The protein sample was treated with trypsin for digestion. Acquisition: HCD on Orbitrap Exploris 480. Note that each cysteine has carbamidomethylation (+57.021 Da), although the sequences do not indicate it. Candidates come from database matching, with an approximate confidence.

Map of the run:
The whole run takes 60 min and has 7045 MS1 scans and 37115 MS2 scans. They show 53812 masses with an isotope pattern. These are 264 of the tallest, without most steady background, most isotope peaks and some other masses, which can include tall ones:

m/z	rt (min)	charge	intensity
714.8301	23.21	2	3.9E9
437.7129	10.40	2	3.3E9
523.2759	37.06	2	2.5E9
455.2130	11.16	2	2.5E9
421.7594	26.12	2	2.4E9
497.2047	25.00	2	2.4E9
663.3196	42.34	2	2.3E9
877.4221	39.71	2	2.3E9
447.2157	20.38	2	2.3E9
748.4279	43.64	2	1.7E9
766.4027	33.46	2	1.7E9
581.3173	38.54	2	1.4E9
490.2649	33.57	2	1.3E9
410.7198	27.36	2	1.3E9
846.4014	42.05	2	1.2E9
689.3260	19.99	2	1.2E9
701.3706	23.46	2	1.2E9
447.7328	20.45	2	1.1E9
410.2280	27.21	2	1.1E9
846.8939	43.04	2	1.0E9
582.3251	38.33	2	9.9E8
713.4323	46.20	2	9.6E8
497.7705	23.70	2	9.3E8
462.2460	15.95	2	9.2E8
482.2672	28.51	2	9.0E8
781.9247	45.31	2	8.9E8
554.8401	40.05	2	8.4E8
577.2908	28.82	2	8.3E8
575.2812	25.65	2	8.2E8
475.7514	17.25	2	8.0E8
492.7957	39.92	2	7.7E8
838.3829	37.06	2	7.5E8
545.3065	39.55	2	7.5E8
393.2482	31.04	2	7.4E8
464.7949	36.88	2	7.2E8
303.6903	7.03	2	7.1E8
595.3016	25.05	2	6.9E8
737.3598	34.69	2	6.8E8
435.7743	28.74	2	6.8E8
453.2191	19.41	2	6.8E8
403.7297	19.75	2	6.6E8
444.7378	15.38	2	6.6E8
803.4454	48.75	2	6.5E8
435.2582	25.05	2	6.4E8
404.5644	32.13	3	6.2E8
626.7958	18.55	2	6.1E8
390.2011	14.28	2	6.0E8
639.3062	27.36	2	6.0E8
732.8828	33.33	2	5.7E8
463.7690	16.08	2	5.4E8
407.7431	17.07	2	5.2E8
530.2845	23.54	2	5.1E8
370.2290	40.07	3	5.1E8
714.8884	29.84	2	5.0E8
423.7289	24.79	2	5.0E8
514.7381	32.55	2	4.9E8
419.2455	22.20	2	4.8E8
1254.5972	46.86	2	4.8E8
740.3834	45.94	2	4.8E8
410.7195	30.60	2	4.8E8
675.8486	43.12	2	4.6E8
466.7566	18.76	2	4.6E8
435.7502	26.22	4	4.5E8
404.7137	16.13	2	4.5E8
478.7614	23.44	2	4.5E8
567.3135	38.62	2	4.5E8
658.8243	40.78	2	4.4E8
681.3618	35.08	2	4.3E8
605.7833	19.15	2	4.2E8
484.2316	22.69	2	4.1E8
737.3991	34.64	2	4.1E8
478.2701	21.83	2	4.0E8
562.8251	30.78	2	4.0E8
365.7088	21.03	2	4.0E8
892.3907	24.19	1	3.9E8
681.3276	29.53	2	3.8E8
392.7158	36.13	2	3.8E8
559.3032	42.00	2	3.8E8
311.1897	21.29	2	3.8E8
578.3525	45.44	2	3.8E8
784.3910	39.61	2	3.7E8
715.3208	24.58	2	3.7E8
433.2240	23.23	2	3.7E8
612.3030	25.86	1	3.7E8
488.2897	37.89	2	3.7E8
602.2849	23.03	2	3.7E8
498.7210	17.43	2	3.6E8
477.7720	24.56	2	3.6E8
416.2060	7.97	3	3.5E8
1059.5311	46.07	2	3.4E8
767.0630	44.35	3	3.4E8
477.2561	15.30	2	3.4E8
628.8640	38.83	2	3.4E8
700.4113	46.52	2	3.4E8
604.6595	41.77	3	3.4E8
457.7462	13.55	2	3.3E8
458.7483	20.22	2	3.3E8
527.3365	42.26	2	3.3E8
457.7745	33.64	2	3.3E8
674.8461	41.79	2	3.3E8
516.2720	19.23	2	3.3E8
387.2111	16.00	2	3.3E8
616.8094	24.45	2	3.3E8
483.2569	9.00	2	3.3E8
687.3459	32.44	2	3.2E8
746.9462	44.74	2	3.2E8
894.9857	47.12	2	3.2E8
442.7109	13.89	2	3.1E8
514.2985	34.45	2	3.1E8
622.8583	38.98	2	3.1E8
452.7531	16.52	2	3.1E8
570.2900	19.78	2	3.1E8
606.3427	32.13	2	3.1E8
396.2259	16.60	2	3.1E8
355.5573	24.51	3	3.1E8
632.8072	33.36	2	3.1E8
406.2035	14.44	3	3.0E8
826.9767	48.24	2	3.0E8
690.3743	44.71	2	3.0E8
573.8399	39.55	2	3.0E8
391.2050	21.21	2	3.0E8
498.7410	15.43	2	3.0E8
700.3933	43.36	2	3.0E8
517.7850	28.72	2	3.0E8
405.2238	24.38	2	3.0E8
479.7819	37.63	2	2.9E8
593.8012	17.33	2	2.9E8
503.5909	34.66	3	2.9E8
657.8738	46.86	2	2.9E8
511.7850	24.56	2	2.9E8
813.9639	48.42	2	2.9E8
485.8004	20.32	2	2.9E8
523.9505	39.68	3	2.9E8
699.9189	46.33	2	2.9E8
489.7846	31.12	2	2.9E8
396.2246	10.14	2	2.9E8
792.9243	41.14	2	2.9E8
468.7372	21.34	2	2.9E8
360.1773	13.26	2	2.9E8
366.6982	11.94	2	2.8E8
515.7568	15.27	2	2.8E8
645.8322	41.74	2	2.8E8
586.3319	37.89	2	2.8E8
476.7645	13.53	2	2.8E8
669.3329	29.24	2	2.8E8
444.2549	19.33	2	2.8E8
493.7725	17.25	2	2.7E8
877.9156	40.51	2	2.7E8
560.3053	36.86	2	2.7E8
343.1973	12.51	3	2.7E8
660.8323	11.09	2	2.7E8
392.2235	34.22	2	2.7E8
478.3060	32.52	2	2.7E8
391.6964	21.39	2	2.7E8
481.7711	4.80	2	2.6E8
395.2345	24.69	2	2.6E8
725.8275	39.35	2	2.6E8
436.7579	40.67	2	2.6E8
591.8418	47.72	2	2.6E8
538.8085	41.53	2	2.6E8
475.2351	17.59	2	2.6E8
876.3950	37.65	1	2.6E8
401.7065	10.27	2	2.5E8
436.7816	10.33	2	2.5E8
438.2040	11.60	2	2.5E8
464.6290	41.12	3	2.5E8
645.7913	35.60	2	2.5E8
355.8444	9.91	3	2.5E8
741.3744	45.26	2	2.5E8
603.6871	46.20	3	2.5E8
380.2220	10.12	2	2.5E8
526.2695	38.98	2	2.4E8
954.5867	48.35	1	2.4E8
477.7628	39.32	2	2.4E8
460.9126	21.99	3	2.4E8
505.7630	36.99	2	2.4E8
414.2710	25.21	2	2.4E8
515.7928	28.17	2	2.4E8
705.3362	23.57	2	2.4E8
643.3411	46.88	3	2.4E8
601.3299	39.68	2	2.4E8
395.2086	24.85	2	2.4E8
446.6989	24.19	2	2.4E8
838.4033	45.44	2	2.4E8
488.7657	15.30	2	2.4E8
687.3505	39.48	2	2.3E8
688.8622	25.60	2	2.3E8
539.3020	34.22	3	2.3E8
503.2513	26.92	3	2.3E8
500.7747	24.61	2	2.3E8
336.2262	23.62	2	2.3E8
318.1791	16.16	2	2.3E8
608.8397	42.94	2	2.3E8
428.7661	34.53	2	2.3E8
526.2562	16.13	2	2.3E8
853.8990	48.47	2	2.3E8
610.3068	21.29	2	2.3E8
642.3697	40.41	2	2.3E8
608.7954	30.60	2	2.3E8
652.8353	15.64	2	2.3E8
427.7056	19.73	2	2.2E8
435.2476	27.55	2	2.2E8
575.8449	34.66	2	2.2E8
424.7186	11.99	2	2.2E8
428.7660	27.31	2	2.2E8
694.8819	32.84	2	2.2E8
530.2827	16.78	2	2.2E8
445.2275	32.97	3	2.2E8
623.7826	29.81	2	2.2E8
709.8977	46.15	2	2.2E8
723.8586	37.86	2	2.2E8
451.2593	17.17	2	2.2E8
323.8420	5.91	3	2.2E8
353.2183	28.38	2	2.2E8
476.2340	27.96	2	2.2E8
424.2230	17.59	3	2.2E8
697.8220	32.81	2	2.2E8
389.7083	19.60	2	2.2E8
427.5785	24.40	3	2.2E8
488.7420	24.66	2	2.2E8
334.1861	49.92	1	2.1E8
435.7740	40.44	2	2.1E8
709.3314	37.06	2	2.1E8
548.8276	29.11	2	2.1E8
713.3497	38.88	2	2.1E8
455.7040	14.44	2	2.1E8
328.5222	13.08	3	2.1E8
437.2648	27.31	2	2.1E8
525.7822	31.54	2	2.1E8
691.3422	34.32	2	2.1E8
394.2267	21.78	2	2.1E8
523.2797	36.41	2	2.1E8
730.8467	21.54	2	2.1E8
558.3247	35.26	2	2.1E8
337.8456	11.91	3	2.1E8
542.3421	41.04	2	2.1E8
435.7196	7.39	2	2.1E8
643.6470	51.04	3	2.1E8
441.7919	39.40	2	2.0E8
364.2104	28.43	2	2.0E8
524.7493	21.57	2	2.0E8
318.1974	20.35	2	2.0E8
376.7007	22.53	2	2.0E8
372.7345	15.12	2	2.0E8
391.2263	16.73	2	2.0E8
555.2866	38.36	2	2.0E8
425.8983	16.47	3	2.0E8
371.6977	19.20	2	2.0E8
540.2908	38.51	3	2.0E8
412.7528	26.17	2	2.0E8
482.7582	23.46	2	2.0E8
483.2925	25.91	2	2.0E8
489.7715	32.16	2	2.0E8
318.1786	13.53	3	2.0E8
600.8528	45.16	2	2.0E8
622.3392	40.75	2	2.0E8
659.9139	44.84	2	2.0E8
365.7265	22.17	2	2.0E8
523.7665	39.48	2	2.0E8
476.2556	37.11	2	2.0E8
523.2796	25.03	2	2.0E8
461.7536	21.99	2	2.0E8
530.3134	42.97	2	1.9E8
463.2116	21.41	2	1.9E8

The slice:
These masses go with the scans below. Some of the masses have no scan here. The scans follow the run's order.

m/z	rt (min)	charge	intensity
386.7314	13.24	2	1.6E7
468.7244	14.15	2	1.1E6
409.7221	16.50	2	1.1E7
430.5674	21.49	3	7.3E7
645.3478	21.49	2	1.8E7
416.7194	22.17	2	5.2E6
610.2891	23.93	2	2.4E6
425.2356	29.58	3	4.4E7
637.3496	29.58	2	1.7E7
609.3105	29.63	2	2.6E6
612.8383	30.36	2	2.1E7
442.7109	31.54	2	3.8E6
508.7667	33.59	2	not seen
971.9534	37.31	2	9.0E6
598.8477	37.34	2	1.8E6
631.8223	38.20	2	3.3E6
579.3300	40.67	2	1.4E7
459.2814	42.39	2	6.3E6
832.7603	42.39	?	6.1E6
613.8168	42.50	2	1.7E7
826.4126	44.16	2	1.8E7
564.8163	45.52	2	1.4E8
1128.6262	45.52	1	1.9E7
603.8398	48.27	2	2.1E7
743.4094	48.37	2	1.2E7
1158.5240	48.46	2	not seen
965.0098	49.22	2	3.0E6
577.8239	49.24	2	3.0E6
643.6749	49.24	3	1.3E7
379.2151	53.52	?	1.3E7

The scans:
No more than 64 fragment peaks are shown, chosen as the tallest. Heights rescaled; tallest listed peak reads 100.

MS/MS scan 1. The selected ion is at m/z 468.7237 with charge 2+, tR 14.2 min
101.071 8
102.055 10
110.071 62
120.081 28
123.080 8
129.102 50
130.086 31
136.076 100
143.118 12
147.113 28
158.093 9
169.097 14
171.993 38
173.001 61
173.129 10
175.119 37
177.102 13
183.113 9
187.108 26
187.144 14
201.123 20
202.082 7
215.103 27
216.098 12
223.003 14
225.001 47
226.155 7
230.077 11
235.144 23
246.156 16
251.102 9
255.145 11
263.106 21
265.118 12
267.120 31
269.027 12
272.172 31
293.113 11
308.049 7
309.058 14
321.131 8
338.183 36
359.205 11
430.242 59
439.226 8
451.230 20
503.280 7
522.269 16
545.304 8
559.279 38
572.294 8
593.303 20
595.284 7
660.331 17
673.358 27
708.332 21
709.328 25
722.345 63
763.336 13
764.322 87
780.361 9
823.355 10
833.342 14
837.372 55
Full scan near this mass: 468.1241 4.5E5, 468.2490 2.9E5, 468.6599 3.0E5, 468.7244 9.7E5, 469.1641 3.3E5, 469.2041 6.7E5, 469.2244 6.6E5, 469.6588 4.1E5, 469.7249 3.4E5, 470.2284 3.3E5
Proposed sequence: VDYEASPR [99%]
Fragment ions: 102.055 is imm. E | 136.076 is imm. Y | 158.093 is y1-17 | 175.119 is y1 | 187.108 is a2 | 215.103 is b2 | 255.145 is y2-17 | 272.172 is y2 | 359.205 is y3 | 430.242 is y4 | 559.279 is y5 | 722.345 is y6 | 837.372 is y7

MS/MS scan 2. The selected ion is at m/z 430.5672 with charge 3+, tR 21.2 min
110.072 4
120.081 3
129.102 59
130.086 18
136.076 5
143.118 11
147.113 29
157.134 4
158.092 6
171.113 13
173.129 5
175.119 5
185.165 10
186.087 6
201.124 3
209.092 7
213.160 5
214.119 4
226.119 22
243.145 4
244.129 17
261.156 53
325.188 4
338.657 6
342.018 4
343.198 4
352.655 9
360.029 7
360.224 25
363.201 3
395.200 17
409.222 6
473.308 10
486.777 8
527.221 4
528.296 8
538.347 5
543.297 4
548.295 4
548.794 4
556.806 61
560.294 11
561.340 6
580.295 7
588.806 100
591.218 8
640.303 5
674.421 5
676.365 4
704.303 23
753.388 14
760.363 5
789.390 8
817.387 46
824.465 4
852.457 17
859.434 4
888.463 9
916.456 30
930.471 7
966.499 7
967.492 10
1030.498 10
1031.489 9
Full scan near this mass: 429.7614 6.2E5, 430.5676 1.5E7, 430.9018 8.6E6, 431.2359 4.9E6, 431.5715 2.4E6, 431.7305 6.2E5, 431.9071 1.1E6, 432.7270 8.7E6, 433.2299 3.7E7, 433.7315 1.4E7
Proposed sequence: LGM[Oxidation]DRDIIVNK [99%]
Fragment ions: 129.102 is y1-18 | 130.086 is y1-17 | 143.118 is a2 | 147.113 is y1 | 171.113 is b2 | 185.165 is int(IV-28) | 213.160 is int(IV) | 214.119 is int(VN) | 243.145 is y2-18 | 244.129 is y2-17 | 261.156 is y2 | 343.198 is y3-17 | 352.655 is b6^2 | 360.224 is y3 | 473.308 is y4 | 486.777 is y8^2 | 528.296 is y9-64^2 | 556.806 is y10-64^2 | 560.294 is y9^2 | 580.295 is y10-17^2 | 588.806 is y10^2 | 640.303 is b6-64 | 704.303 is b6 | 753.388 is b7-64 | 789.390 is a7 | 817.387 is b7 | 930.471 is b8

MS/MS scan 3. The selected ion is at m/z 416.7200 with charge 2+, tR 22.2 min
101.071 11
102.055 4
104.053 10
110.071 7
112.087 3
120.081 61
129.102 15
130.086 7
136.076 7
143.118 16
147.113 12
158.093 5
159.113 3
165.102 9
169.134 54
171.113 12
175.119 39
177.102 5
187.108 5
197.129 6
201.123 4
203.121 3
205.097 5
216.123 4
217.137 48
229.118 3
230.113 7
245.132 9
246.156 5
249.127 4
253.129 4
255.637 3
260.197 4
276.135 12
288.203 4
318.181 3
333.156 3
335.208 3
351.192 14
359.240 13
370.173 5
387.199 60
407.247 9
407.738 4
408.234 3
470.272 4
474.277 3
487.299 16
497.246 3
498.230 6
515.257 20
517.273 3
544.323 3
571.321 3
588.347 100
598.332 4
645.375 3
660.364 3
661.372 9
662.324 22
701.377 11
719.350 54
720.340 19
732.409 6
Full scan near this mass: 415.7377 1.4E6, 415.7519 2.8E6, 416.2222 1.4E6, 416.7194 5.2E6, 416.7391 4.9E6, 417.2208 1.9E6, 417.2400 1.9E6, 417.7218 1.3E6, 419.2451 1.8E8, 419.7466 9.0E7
Proposed sequence: LGFQPDR [99%]
Fragment ions: 101.071 is imm. Q | 112.087 is imm. R-17 | 120.081 is imm. F | 143.118 is a2 | 158.093 is y1-17 | 171.113 is b2 | 175.119 is y1 | 249.127 is y4-18^2 | 318.181 is b3 | 333.156 is int(GFQ) | 370.173 is y3-17 | 387.199 is y3 | 497.246 is y4-18 | 498.230 is y4-17 | 515.257 is y4 | 662.324 is y5 | 719.350 is y6

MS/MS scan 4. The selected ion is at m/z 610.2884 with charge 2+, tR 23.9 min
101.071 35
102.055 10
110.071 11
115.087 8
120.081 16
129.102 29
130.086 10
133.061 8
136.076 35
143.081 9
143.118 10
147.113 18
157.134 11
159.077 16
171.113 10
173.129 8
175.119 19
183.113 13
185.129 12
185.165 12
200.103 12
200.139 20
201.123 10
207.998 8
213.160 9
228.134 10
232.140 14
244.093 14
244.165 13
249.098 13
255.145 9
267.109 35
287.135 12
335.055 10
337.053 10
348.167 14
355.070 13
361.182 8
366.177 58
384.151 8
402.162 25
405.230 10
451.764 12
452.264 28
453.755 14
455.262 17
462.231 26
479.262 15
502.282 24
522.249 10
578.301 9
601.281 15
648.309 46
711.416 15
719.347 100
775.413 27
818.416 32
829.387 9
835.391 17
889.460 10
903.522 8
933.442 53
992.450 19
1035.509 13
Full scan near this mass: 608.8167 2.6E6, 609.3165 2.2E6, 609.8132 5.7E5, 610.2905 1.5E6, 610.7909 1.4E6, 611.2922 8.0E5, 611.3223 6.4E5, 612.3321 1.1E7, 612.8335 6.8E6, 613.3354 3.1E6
Proposed sequence: TGQDVAWTEGR [99%]
Fragment ions: 101.071 is imm. Q | 102.055 is imm. E | 159.077 is b2 | 175.119 is y1 | 232.140 is y2 | 287.135 is b3 | 361.182 is y3 | 384.151 is b4-18 | 402.162 is b4 | 462.231 is y4 | 522.249 is y9-18^2 | 601.281 is precursor-18^2 | 648.309 is y5 | 719.347 is y6 | 818.416 is y7 | 933.442 is y8

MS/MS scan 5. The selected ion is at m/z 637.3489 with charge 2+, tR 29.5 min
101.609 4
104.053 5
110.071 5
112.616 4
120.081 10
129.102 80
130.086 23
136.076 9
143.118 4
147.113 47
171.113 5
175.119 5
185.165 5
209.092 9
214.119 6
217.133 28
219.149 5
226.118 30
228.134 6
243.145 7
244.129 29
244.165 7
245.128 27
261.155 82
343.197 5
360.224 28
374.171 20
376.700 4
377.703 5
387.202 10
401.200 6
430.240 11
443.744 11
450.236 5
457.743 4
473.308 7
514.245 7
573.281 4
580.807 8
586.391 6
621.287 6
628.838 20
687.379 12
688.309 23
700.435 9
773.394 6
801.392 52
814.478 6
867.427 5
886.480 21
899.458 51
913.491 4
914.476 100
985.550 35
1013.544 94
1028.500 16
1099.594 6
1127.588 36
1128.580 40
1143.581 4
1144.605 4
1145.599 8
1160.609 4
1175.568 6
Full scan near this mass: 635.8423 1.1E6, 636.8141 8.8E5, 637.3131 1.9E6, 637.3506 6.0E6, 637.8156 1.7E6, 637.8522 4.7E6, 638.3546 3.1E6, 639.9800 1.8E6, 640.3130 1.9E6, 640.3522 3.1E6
Relative to scan 2, the neutral mass is about 16.00 Da lighter. The peaks in common include scan 2's b2, y1, y2, y3 and y4. Shifted by that mass, divided by the ion's charge: that scan's b6 to 688.309, b7 to 801.392, b8 to 914.476, y10^2 to 580.807.
Proposed sequence: LGMDRDIIVNK [99%]
Fragment ions: 104.053 is imm. M | 129.102 is y1-18 | 130.086 is y1-17 | 143.118 is a2 | 147.113 is y1 | 171.113 is b2 | 214.119 is int(VN) | 243.145 is y2-18 | 244.129 is y2-17 | 261.155 is y2 | 343.197 is y3-17 | 360.224 is y3 | 401.200 is b7^2 | 457.743 is b8^2 | 473.308 is y4 | 573.281 is b5 | 580.807 is y10^2 | 586.391 is y5 | 628.838 is precursor-17^2 | 688.309 is b6 | 773.394 is a7 | 801.392 is b7 | 886.480 is a8 | 914.476 is b8 | 985.550 is a9 | 1013.544 is b9 | 1099.594 is a10 | 1127.588 is b10 | 1143.581 is y10-17 | 1160.609 is y10

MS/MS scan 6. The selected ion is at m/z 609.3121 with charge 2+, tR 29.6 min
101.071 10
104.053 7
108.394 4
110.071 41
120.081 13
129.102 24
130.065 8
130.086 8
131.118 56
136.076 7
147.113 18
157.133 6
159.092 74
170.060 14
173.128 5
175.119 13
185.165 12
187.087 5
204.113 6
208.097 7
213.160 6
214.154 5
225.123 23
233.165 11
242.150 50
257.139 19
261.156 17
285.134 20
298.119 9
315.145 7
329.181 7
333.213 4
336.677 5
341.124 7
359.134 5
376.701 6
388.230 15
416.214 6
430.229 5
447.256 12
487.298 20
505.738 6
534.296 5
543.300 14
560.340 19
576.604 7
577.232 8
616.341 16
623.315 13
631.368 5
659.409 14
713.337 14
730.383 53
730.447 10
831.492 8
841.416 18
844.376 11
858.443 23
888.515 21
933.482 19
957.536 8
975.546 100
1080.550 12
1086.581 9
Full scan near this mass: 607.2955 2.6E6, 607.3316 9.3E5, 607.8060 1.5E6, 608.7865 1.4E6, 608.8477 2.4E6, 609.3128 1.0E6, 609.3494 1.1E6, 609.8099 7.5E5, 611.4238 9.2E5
Proposed sequence: HFSVNQMINK [90%]
Fragment ions: 101.071 is imm. Q | 104.053 is imm. M | 110.071 is imm. H | 120.081 is imm. F | 129.102 is y1-18 | 130.086 is y1-17 | 147.113 is y1 | 257.139 is a2 | 261.156 is y2 | 285.134 is b2 | 713.337 is b6 | 844.376 is b7 | 933.482 is y8 | 1080.550 is y9
Likely co-fragmented peptide: GDWQNEVNVR, charge 2, m/z 608.79; its peaks: 175.119 is y1 | 359.134 is b3 | 388.230 is y3 | 487.298 is y4 | 616.341 is y5 | 730.383 is y6 | 858.443 is y7

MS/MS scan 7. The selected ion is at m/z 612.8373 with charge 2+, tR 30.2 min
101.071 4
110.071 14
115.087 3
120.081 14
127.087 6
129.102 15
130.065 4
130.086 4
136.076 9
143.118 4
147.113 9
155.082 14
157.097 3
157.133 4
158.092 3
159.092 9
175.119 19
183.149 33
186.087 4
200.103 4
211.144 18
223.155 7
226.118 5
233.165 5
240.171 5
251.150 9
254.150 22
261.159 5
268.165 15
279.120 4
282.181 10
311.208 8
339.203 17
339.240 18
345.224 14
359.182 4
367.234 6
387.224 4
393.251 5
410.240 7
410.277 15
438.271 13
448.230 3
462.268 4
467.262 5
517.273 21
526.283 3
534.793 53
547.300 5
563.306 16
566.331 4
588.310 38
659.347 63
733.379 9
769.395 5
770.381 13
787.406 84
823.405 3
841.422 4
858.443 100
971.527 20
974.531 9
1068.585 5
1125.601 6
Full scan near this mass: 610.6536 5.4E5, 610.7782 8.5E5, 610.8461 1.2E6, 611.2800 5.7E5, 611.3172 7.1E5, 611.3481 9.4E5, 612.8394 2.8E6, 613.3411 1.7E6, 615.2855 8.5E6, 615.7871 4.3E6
Proposed sequence: VGPLAQAAGDAVR [99%]
Fragment ions: 101.071 is imm. Q | 127.087 is int(GP-28) | 129.102 is a2 | 155.082 is int(GP) | 157.097 is b2 | 158.092 is y1-17 | 175.119 is y1 | 183.149 is int(PL-28) | 200.103 is int(AQ) | 211.144 is int(PL) | 254.150 is b3 | 268.165 is int(GPL) | 282.181 is int(PLA) | 339.203 is int(GPLA) | 339.240 is a4 | 345.224 is y3 | 367.234 is b4 | 410.240 is int(PLAQ) | 410.277 is a5 | 438.271 is b5 | 517.273 is y5 | 526.283 is y11-17^2 | 534.793 is y11^2 | 563.306 is y12^2 | 566.331 is b6 | 588.310 is y6 | 659.347 is y7 | 769.395 is y8-18 | 770.381 is y8-17 | 787.406 is y8 | 841.422 is y9-17 | 858.443 is y9 | 971.527 is y10 | 1068.585 is y11 | 1125.601 is y12

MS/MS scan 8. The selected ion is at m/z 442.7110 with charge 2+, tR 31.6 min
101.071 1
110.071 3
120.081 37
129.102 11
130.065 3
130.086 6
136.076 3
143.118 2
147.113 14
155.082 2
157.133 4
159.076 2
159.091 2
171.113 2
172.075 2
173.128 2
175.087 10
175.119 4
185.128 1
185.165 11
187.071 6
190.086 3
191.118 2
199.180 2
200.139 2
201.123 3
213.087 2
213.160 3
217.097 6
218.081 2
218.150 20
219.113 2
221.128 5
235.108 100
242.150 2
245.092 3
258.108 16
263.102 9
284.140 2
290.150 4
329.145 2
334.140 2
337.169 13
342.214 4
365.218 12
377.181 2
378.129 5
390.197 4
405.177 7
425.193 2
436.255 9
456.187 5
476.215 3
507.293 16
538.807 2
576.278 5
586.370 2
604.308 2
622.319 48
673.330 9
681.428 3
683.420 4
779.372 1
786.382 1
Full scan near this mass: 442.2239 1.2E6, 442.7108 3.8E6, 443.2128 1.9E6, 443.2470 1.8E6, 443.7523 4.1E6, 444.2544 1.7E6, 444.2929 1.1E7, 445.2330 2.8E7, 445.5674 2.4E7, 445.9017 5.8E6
Proposed sequence: DFDAAFAK [99%]
Fragment ions: 120.081 is imm. F | 129.102 is y1-18 | 130.086 is y1-17 | 147.113 is y1 | 159.076 is int(DA-28) | 187.071 is int(DA) | 191.118 is int(AF-28) | 200.139 is y2-18 | 201.123 is y2-17 | 218.150 is y2 | 219.113 is int(AF) | 235.108 is a2 | 245.092 is b2-18 | 258.108 is int(DAA) | 263.102 is b2 | 290.150 is int(AAF) | 334.140 is int(FDA) | 365.218 is y3 | 378.129 is b3 | 405.177 is int(FDAA) | 436.255 is y4 | 507.293 is y5 | 604.308 is y6-18 | 622.319 is y6

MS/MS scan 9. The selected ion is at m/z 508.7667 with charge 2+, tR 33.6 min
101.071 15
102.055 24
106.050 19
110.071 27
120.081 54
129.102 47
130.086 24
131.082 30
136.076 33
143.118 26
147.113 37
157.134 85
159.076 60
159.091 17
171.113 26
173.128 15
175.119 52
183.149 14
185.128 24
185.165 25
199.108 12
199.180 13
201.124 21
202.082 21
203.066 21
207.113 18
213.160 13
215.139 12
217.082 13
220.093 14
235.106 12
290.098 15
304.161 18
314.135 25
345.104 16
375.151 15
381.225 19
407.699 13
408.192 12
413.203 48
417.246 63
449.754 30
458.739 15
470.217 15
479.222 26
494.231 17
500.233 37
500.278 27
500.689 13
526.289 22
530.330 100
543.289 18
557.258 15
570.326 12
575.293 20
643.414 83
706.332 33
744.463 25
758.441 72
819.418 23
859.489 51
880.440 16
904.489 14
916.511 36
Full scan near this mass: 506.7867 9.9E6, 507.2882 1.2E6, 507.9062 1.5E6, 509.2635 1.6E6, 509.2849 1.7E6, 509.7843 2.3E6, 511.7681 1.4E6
Proposed sequence: TDPVSWRR [45%]
Fragment ions: 159.091 is imm. W | 175.119 is y1 | 217.082 is b2 | 314.135 is b3 | 413.203 is b4 | 500.233 is b5 | 500.278 is y3-17

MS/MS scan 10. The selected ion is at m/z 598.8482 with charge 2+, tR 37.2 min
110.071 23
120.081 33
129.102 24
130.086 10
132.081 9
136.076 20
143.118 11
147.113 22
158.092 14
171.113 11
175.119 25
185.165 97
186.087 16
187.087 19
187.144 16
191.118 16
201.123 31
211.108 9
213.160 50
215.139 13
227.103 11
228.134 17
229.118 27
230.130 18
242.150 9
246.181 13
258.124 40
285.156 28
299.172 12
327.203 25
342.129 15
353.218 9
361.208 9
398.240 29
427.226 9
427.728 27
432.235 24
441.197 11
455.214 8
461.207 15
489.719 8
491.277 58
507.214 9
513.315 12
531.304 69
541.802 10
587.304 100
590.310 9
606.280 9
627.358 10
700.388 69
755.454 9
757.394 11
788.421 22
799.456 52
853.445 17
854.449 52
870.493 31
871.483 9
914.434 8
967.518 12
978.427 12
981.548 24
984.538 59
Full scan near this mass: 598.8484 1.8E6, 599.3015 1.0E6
Proposed sequence: VLNAVLPEDVK [99%]
Fragment ions: 129.102 is y1-18 | 130.086 is y1-17 | 143.118 is int(AV-28) | 147.113 is y1 | 158.092 is int(NA-28) | 171.113 is int(AV) | 185.165 is a2 | 186.087 is int(NA) | 213.160 is b2 | 227.103 is int(PE) | 228.134 is int(LN) | 246.181 is y2 | 285.156 is int(NAV) | 299.172 is int(LNA) | 327.203 is b3 | 342.129 is int(PED) | 361.208 is y3 | 398.240 is b4 | 441.197 is int(PEDV) | 455.214 is int(LPED) | 587.304 is y5 | 700.388 is y6 | 799.456 is y7 | 870.493 is y8 | 967.518 is y9-17 | 984.538 is y9

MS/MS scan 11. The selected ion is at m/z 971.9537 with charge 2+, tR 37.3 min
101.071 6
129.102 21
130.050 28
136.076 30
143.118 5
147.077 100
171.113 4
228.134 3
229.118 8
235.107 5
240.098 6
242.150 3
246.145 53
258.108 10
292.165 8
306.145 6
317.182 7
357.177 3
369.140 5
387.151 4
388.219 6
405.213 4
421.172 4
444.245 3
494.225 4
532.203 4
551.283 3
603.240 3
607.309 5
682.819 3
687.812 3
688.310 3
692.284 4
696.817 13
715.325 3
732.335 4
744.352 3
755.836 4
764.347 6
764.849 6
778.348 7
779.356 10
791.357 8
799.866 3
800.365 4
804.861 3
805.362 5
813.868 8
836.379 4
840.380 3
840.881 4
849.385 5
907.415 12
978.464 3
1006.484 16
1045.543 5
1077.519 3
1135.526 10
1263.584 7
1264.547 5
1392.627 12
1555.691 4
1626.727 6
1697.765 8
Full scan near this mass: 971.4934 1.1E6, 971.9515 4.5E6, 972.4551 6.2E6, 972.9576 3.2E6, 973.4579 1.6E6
Proposed sequence: YKSDLGDGAVEQEYAAVQ [98%]
Fragment ions: 101.071 is imm. Q | 130.050 is y1-17 | 136.076 is imm. Y | 143.118 is int(LG-28) | 147.077 is y1 | 171.113 is int(LG) | 228.134 is y2-18 | 229.118 is y2-17 | 235.107 is int(YA) | 240.098 is int(EQ-18) | 242.150 is int(AAV) | 246.145 is y2 | 258.108 is int(EQ) | 292.165 is b2 | 306.145 is int(YAA) | 317.182 is y3 | 357.177 is int(VEQ) | 369.140 is int(EQE-18) | 387.151 is int(EQE) | 388.219 is y4 | 405.213 is int(YAAV) | 421.172 is int(QEY) | 444.245 is int(KSDL) | 494.225 is b4 | 551.283 is y5 | 607.309 is b5 | 687.812 is b13-18^2 | 688.310 is b13-17^2 | 696.817 is b13^2 | 778.348 is b14^2 | 779.356 is b7 | 791.357 is y7-17 | 804.861 is b15-18^2 | 805.362 is b15-18^2 iso1 | 813.868 is b15^2 | 836.379 is b8 | 840.380 is b16-18^2 | 840.881 is b16-17^2 | 849.385 is b16^2 | 907.415 is b9 | 1006.484 is b10 | 1135.526 is b11 | 1263.584 is b12 | 1392.627 is b13 | 1555.691 is b14 | 1626.727 is b15 | 1697.765 is b16

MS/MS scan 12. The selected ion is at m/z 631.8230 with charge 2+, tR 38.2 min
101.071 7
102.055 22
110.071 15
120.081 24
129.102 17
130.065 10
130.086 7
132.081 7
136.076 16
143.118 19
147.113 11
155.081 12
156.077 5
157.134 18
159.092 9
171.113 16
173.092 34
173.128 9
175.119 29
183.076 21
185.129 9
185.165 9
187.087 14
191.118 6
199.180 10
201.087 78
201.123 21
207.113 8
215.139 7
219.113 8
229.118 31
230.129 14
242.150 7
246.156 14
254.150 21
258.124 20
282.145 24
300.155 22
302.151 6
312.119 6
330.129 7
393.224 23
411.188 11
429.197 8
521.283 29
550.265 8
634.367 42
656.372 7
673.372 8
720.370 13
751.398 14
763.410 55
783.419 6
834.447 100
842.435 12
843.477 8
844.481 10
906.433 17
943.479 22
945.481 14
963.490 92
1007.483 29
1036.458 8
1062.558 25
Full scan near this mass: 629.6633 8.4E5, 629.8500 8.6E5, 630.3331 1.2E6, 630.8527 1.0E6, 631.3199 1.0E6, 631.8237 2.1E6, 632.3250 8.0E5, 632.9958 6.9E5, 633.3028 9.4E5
Proposed sequence: EAVEAELQFAR [99%]
Fragment ions: 101.071 is imm. Q | 102.055 is a1 | 120.081 is imm. F | 143.118 is int(AV-28) | 171.113 is int(AV) | 173.092 is a2 | 175.119 is y1 | 183.076 is b2-18 | 191.118 is int(FA-28) | 201.087 is b2 | 201.123 is int(VE-28) | 219.113 is int(FA) | 229.118 is int(VE) | 242.150 is int(LQ) | 246.156 is y2 | 282.145 is b3-18 | 300.155 is b3 | 312.119 is int(EAE-18) | 330.129 is int(EAE) | 393.224 is y3 | 411.188 is b4-18 | 429.197 is b4 | 521.283 is y4 | 634.367 is y5 | 763.410 is y6 | 834.447 is y7 | 945.481 is y8-18 | 963.490 is y8 | 1062.558 is y9

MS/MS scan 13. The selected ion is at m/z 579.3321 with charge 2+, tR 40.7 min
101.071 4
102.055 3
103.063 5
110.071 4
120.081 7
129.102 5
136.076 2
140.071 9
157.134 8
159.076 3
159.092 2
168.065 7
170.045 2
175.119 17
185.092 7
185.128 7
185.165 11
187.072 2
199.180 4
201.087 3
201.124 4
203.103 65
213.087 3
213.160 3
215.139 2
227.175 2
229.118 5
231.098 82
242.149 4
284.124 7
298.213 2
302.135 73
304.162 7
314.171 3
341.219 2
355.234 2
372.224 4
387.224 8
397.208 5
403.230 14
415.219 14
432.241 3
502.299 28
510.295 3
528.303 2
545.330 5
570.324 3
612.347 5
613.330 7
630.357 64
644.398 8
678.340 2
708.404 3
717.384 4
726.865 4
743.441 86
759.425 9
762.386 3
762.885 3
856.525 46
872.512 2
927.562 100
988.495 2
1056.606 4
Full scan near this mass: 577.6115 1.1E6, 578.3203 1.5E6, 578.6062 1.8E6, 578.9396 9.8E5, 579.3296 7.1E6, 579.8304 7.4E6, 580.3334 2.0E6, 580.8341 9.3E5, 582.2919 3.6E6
Proposed sequence: TEALLQVVQ[Deamidated]R [99%]
Fragment ions: 101.071 is imm. Q | 102.055 is imm. E | 157.134 is int(AL-28) | 175.119 is y1 | 185.128 is int(AL) | 199.180 is int(LL-28) | 201.087 is int(EA) | 201.124 is int(VQ[Deamidated]-28) | 203.103 is a2 | 213.087 is b2-18 | 227.175 is int(LL) | 229.118 is int(VQ[Deamidated]) | 231.098 is b2 | 242.149 is int(LQ) | 284.124 is b3-18 | 298.213 is int(ALL) | 302.135 is b3 | 304.162 is y2 | 314.171 is int(EAL) | 341.219 is int(LQV) | 355.234 is int(LLQ) | 372.224 is y6^2 | 387.224 is a4 | 397.208 is b4-18 | 403.230 is y3 | 415.219 is b4 | 502.299 is y4 | 510.295 is b5-18 | 528.303 is b5 | 570.324 is precursor-18^2 | 613.330 is y5-17 | 630.357 is y5 | 743.441 is y6 | 856.525 is y7 | 927.562 is y8 | 1056.606 is y9

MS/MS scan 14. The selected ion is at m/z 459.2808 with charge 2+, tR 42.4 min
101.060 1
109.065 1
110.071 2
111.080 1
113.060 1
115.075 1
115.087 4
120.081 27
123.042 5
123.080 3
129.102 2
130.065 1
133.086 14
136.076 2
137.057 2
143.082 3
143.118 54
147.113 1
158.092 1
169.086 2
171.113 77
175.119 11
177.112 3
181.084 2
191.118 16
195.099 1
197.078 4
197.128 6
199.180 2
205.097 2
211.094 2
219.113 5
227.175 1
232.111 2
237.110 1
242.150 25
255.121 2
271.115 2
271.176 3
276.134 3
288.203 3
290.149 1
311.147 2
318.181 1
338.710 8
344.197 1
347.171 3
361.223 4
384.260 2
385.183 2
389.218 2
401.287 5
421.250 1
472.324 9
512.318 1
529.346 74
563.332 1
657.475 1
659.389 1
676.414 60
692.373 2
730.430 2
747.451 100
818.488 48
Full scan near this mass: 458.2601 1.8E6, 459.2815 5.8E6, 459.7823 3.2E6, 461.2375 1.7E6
Proposed sequence: VAAFGALLR [99%]
Fragment ions: 115.087 is int(AA-28) | 120.081 is imm. F | 143.082 is int(AA) | 143.118 is a2 | 158.092 is y1-17 | 171.113 is b2 | 175.119 is y1 | 191.118 is int(AF-28) | 199.180 is int(LL-28) | 205.097 is int(FG) | 219.113 is int(AF) | 227.175 is int(LL) | 242.150 is b3 | 271.176 is y2-17 | 276.134 is int(AFG) | 288.203 is y2 | 290.149 is int(AAF) | 338.710 is y6^2 | 347.171 is int(AAFG) | 361.223 is a4 | 384.260 is y3-17 | 389.218 is b4 | 401.287 is y3 | 472.324 is y4 | 512.318 is y5-17 | 529.346 is y5 | 659.389 is y6-17 | 676.414 is y6 | 730.430 is y7-17 | 747.451 is y7 | 818.488 is y8

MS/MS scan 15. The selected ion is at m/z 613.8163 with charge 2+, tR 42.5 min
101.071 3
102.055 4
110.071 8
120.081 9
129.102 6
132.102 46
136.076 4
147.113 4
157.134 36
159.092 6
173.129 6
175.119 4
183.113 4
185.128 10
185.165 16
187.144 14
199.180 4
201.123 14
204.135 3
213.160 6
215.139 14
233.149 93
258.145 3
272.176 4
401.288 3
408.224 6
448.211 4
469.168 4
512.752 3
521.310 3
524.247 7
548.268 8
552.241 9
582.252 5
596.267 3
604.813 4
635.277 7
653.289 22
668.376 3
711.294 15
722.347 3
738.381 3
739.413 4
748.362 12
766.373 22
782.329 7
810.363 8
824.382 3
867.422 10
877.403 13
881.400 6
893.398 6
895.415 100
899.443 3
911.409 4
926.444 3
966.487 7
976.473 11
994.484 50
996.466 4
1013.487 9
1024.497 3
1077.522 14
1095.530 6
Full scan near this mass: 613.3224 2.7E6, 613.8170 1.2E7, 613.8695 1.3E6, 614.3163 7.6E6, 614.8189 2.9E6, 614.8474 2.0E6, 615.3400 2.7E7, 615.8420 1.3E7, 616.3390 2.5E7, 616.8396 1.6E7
Proposed sequence: AIDDHTLEVTL [99%]
Fragment ions: 102.055 is imm. E | 110.071 is imm. H | 132.102 is y1 | 157.134 is a2 | 173.129 is int(VT-28) | 183.113 is int(VT-18) | 185.128 is b2 | 201.123 is int(VT) | 215.139 is y2-18 | 233.149 is y2 | 448.211 is b8^2 | 469.168 is int(DDHT) | 512.752 is y9-18^2 | 524.247 is a5 | 548.268 is b10^2 | 552.241 is b5 | 604.813 is precursor-18^2 | 635.277 is b6-18 | 653.289 is b6 | 738.381 is a7 | 748.362 is b7-18 | 766.373 is b7 | 867.422 is a8 | 877.403 is b8-18 | 895.415 is b8 | 966.487 is a9 | 976.473 is b9-18 | 994.484 is b9 | 1024.497 is y9-18 | 1077.522 is b10-18 | 1095.530 is b10

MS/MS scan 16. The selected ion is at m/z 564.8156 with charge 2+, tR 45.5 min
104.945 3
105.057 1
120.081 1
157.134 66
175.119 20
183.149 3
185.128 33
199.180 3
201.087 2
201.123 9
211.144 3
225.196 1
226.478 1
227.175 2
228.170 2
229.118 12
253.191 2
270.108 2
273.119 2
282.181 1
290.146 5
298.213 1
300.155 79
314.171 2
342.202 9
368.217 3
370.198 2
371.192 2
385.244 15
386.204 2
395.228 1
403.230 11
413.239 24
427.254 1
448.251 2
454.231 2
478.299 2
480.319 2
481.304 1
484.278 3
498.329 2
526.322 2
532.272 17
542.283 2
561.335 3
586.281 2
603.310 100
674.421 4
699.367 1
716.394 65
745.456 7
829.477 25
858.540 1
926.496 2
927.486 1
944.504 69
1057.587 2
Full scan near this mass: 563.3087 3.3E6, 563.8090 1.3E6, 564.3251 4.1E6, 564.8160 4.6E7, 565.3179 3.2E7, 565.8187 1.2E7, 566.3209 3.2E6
Proposed sequence: ALDLIAEIDR [99%]
Fragment ions: 157.134 is a2 | 175.119 is y1 | 185.128 is b2 | 199.180 is int(LI-28) | 201.087 is int(AE) | 201.123 is int(LD-28) | 227.175 is int(LI) | 229.118 is int(LD) | 273.119 is y2-17 | 290.146 is y2 | 298.213 is int(LIA) | 300.155 is b3 | 314.171 is int(IAE) | 342.202 is int(LDL) | 385.244 is a4 | 386.204 is y3-17 | 395.228 is b4-18 | 403.230 is y3 | 413.239 is b4 | 427.254 is int(LIAE) | 498.329 is a5 | 526.322 is b5 | 532.272 is y4 | 586.281 is y5-17 | 603.310 is y5 | 699.367 is y6-17 | 716.394 is y6 | 829.477 is y7 | 926.496 is y8-18 | 927.486 is y8-17 | 944.504 is y8 | 1057.587 is y9

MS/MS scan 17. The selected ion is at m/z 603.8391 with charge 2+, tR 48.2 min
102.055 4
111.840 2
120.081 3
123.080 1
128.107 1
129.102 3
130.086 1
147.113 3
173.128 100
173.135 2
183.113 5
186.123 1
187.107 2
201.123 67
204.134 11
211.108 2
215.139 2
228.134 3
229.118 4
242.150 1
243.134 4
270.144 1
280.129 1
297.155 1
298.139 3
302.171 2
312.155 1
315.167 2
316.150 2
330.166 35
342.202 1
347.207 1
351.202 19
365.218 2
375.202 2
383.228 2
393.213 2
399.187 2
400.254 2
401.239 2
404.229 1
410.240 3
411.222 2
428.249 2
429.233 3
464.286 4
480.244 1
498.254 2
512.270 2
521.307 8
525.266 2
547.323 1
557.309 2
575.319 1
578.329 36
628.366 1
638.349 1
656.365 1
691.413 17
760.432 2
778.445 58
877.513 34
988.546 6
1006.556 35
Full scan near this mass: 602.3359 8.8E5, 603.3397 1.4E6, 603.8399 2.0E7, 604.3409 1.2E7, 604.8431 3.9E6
Proposed sequence: SLEVSLGGLFGK [99%]
Fragment ions: 102.055 is imm. E | 120.081 is imm. F | 129.102 is y1-18 | 130.086 is y1-17 | 147.113 is y1 | 173.128 is a2 | 183.113 is b2-18 | 186.123 is y2-18 | 187.107 is y2-17 | 201.123 is b2 | 204.134 is y2 | 211.108 is int(EV-18) | 215.139 is int(LE-28) | 228.134 is int(LGG) | 229.118 is int(EV) | 243.134 is int(LE) | 298.139 is int(EVS-18) | 302.171 is a3 | 312.155 is b3-18 | 315.167 is int(SLGG) | 316.150 is int(EVS) | 330.166 is b3 | 342.202 is int(LEV) | 351.202 is y3 | 375.202 is int(GGLF) | 401.239 is a4 | 411.222 is b4-18 | 429.233 is b4 | 464.286 is y4 | 498.254 is b5-18 | 521.307 is y5 | 578.329 is y6 | 691.413 is y7 | 760.432 is y8-18 | 778.445 is y8 | 877.513 is y9 | 988.546 is y10-18 | 1006.556 is y10

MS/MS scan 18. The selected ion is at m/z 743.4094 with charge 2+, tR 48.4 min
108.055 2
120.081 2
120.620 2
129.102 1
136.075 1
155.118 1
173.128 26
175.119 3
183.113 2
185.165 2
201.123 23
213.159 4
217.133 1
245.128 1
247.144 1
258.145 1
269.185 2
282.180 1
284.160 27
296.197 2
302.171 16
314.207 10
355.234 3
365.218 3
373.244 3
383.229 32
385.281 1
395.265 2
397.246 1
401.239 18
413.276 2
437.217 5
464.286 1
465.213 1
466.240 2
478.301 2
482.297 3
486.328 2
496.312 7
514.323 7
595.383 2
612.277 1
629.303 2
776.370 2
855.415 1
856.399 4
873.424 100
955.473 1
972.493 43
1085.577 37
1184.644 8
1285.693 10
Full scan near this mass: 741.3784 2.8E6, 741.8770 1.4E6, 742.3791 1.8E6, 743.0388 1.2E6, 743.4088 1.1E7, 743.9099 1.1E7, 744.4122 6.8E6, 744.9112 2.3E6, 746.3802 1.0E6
Proposed sequence: SITVIVPFYGYAR [99%]
Fragment ions: 120.081 is imm. F | 136.075 is imm. Y | 173.128 is a2 | 175.119 is y1 | 183.113 is b2-18 | 185.165 is int(VI-28) | 201.123 is b2 | 213.159 is int(VI) | 217.133 is int(PF-28) | 245.128 is int(PF) | 284.160 is b3-18 | 296.197 is int(ITV-18) | 302.171 is b3 | 314.207 is int(ITV) | 373.244 is a4 | 383.229 is b4-18 | 401.239 is b4 | 413.276 is int(TVIV) | 437.217 is y7^2 | 465.213 is int(PFYG) | 466.240 is y4 | 486.328 is a5 | 496.312 is b5-18 | 514.323 is b5 | 595.383 is b6-18 | 612.277 is y5-17 | 629.303 is y5 | 776.370 is y6 | 856.399 is y7-17 | 873.424 is y7 | 955.473 is y8-17 | 972.493 is y8 | 1085.577 is y9 | 1184.644 is y10 | 1285.693 is y11

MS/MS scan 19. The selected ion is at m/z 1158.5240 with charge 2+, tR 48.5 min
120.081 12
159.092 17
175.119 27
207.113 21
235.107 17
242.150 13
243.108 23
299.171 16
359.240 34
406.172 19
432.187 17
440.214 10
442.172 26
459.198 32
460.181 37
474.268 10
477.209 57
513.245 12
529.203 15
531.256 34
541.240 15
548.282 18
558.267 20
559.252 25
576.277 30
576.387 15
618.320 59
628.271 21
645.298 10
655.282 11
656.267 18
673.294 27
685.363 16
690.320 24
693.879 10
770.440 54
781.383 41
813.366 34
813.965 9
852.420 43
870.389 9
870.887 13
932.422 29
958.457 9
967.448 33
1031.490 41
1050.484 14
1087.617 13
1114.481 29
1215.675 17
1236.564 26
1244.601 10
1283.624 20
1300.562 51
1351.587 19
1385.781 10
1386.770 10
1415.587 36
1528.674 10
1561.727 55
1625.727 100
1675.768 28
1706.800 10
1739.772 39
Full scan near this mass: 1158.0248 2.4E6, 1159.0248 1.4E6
Proposed sequence: SFGNAVNPLDWM[Oxidation]DAYGSDALR via the M+1 peak [99%]
Fragment ions: 120.081 is imm. F | 159.092 is imm. W | 175.119 is y1 | 207.113 is a2 | 235.107 is b2 | 243.108 is int(GNA) | 359.240 is y3 | 406.172 is b4 | 440.214 is int(NPLD) | 459.198 is b5-18 | 460.181 is b5-17 | 474.268 is y4 | 477.209 is b5 | 548.282 is a6 | 558.267 is b6-18 | 559.252 is b6-17 | 576.277 is b6 | 618.320 is y6 | 673.294 is b7-17 | 690.320 is b7 | 781.383 is y7 | 813.366 is y14^2 | 852.420 is y8 | 870.389 is y15^2 | 870.887 is y15^2 iso1 | 967.448 is y9 | 1050.484 is y10-64 | 1114.481 is y10 | 1236.564 is y11-64 | 1300.562 is y11 | 1351.587 is y12-64 | 1415.587 is y12 | 1528.674 is y13 | 1561.727 is y14-64 | 1625.727 is y14 | 1675.768 is y15-64 | 1739.772 is y15

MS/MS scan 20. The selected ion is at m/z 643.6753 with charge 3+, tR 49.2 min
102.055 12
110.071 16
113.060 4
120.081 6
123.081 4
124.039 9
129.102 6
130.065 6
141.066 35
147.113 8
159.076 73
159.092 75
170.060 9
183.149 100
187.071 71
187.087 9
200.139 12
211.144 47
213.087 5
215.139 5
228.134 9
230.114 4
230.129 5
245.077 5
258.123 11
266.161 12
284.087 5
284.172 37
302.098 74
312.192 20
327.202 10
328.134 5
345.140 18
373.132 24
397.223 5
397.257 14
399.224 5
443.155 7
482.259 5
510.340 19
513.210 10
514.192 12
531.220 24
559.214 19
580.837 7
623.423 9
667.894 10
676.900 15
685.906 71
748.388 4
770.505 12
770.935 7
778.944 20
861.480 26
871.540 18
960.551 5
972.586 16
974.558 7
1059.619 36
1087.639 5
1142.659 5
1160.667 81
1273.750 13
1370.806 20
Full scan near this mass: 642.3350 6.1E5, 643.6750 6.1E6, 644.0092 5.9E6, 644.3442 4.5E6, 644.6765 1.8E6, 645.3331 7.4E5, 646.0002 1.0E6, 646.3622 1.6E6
Proposed sequence: GEDAWPITSTTFILIHK [99%]
Fragment ions: 102.055 is imm. E | 110.071 is imm. H | 120.081 is imm. F | 129.102 is y1-18 | 147.113 is y1 | 159.076 is a2 | 159.092 is imm. W | 183.149 is int(PI-28) | 187.071 is b2 | 211.144 is int(PI) | 215.139 is int(IT) | 230.129 is int(AW-28) | 245.077 is int(ED) | 258.123 is int(AW) | 266.161 is y2-18 | 284.087 is b3-18 | 284.172 is y2 | 302.098 is b3 | 312.192 is int(PIT) | 345.140 is a4 | 373.132 is b4 | 397.223 is int(WPI) | 397.257 is y3 | 399.224 is int(PITS) | 510.340 is y4 | 531.220 is a5 | 559.214 is b5 | 580.837 is y10^2 | 623.423 is y5 | 676.900 is y12-18^2 | 685.906 is y12^2 | 778.944 is y13^2 | 871.540 is y7 | 972.586 is y8 | 1059.619 is y9 | 1142.659 is y10-18 | 1160.667 is y10 | 1273.750 is y11 | 1370.806 is y12

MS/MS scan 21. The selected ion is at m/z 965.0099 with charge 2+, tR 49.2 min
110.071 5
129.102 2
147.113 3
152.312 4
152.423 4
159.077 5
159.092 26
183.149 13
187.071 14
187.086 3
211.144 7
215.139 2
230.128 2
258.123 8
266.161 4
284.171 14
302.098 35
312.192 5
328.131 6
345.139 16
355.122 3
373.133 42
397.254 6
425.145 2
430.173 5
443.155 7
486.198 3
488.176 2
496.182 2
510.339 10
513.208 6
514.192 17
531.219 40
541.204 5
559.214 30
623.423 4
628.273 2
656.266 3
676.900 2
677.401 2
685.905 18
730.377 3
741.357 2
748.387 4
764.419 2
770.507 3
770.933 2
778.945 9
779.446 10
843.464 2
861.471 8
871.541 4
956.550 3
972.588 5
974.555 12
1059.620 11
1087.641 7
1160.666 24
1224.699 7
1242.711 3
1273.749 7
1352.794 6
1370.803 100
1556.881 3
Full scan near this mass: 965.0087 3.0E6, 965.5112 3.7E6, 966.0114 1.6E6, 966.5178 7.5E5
Same neutral mass as scan 20, at another charge and at about the same time. The peaks in common include that scan's y7, y8, y9, y10, y11, y12, y12^2 and y13^2.
Proposed sequence: GEDAWPITSTTFILIHK [99%]
Fragment ions: 110.071 is imm. H | 129.102 is y1-18 | 147.113 is y1 | 159.077 is a2 | 159.092 is imm. W | 183.149 is int(PI-28) | 187.071 is b2 | 211.144 is int(PI) | 215.139 is int(IT) | 230.128 is int(AW-28) | 258.123 is int(AW) | 266.161 is y2-18 | 284.171 is y2 | 302.098 is b3 | 312.192 is int(PIT) | 345.139 is a4 | 355.122 is b4-18 | 373.133 is b4 | 397.254 is y3 | 510.339 is y4 | 531.219 is a5 | 541.204 is b5-18 | 559.214 is b5 | 623.423 is y5 | 628.273 is a6 | 656.266 is b6 | 676.900 is y12-18^2 | 677.401 is y12-18^2 iso1 | 685.905 is y12^2 | 778.945 is y13^2 | 779.446 is y13^2 iso1 | 871.541 is y7 | 972.588 is y8 | 1059.620 is y9 | 1160.666 is y10 | 1273.749 is y11 | 1352.794 is y12-18 | 1370.803 is y12 | 1556.881 is y13

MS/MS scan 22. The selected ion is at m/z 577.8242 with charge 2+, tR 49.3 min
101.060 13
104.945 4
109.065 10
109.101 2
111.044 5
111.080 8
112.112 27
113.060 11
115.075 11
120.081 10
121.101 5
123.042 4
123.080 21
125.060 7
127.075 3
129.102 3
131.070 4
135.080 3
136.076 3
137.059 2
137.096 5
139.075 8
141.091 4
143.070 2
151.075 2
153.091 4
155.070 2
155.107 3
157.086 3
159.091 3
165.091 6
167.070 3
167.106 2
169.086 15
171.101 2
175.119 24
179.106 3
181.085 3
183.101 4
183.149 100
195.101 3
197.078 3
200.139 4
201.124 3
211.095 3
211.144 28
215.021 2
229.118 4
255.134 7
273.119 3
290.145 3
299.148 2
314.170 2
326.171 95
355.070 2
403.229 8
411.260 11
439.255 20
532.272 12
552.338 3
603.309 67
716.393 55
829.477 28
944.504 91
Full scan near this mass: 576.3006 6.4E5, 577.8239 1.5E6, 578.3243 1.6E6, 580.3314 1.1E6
Against scan 16, this peptide measures about 26.02 Da heavier. Shared peaks include scan 16's y1, y2, y3, y4, y5, y6, y7 and y8. Moved by the same mass: that scan's b2 to 211.144, b3 to 326.171, b4 to 439.255, b5 to 552.338.
Proposed sequence: [Delta:H(2)C(2)]-ALDLIAEIDR [85%]
Fragment ions: 175.119 is y1 | 183.149 is a2 | 201.124 is int(LD-28) | 211.144 is b2 | 229.118 is int(LD) | 273.119 is y2-17 | 290.145 is y2 | 314.170 is int(IAE) | 326.171 is b3 | 403.229 is y3 | 411.260 is a4 | 439.255 is b4 | 532.272 is y4 | 552.338 is b5 | 603.309 is y5 | 716.393 is y6 | 829.477 is y7 | 944.504 is y8

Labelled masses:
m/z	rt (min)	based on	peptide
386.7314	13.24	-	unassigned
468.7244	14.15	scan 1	VDYEASPR
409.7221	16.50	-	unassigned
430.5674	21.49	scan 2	LGM[Oxidation]DRDIIVNK
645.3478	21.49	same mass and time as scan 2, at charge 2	LGM[Oxidation]DRDIIVNK
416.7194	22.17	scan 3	LGFQPDR
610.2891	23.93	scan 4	TGQDVAWTEGR
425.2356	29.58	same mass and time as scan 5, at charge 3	LGMDRDIIVNK
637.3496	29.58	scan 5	LGMDRDIIVNK
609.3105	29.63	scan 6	HFSVNQMINK
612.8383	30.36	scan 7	VGPLAQAAGDAVR
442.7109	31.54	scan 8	DFDAAFAK
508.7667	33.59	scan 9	TDPVSWRR (only a guess)
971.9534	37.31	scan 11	YKSDLGDGAVEQEYAAVQ
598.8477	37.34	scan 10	VLNAVLPEDVK
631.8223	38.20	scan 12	EAVEAELQFAR
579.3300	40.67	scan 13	TEALLQVVQ[Deamidated]R
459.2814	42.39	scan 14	VAAFGALLR
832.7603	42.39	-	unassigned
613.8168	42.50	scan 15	AIDDHTLEVTL
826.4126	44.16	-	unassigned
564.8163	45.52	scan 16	ALDLIAEIDR
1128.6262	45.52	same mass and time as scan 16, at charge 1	ALDLIAEIDR
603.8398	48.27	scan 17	SLEVSLGGLFGK
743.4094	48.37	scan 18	SITVIVPFYGYAR
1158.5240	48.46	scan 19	SFGNAVNPLDWM[Oxidation]DAYGSDALR via the M+1 peak
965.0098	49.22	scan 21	GEDAWPITSTTFILIHK
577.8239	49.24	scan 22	[Delta:H(2)C(2)]-ALDLIAEIDR
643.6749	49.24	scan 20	GEDAWPITSTTFILIHK
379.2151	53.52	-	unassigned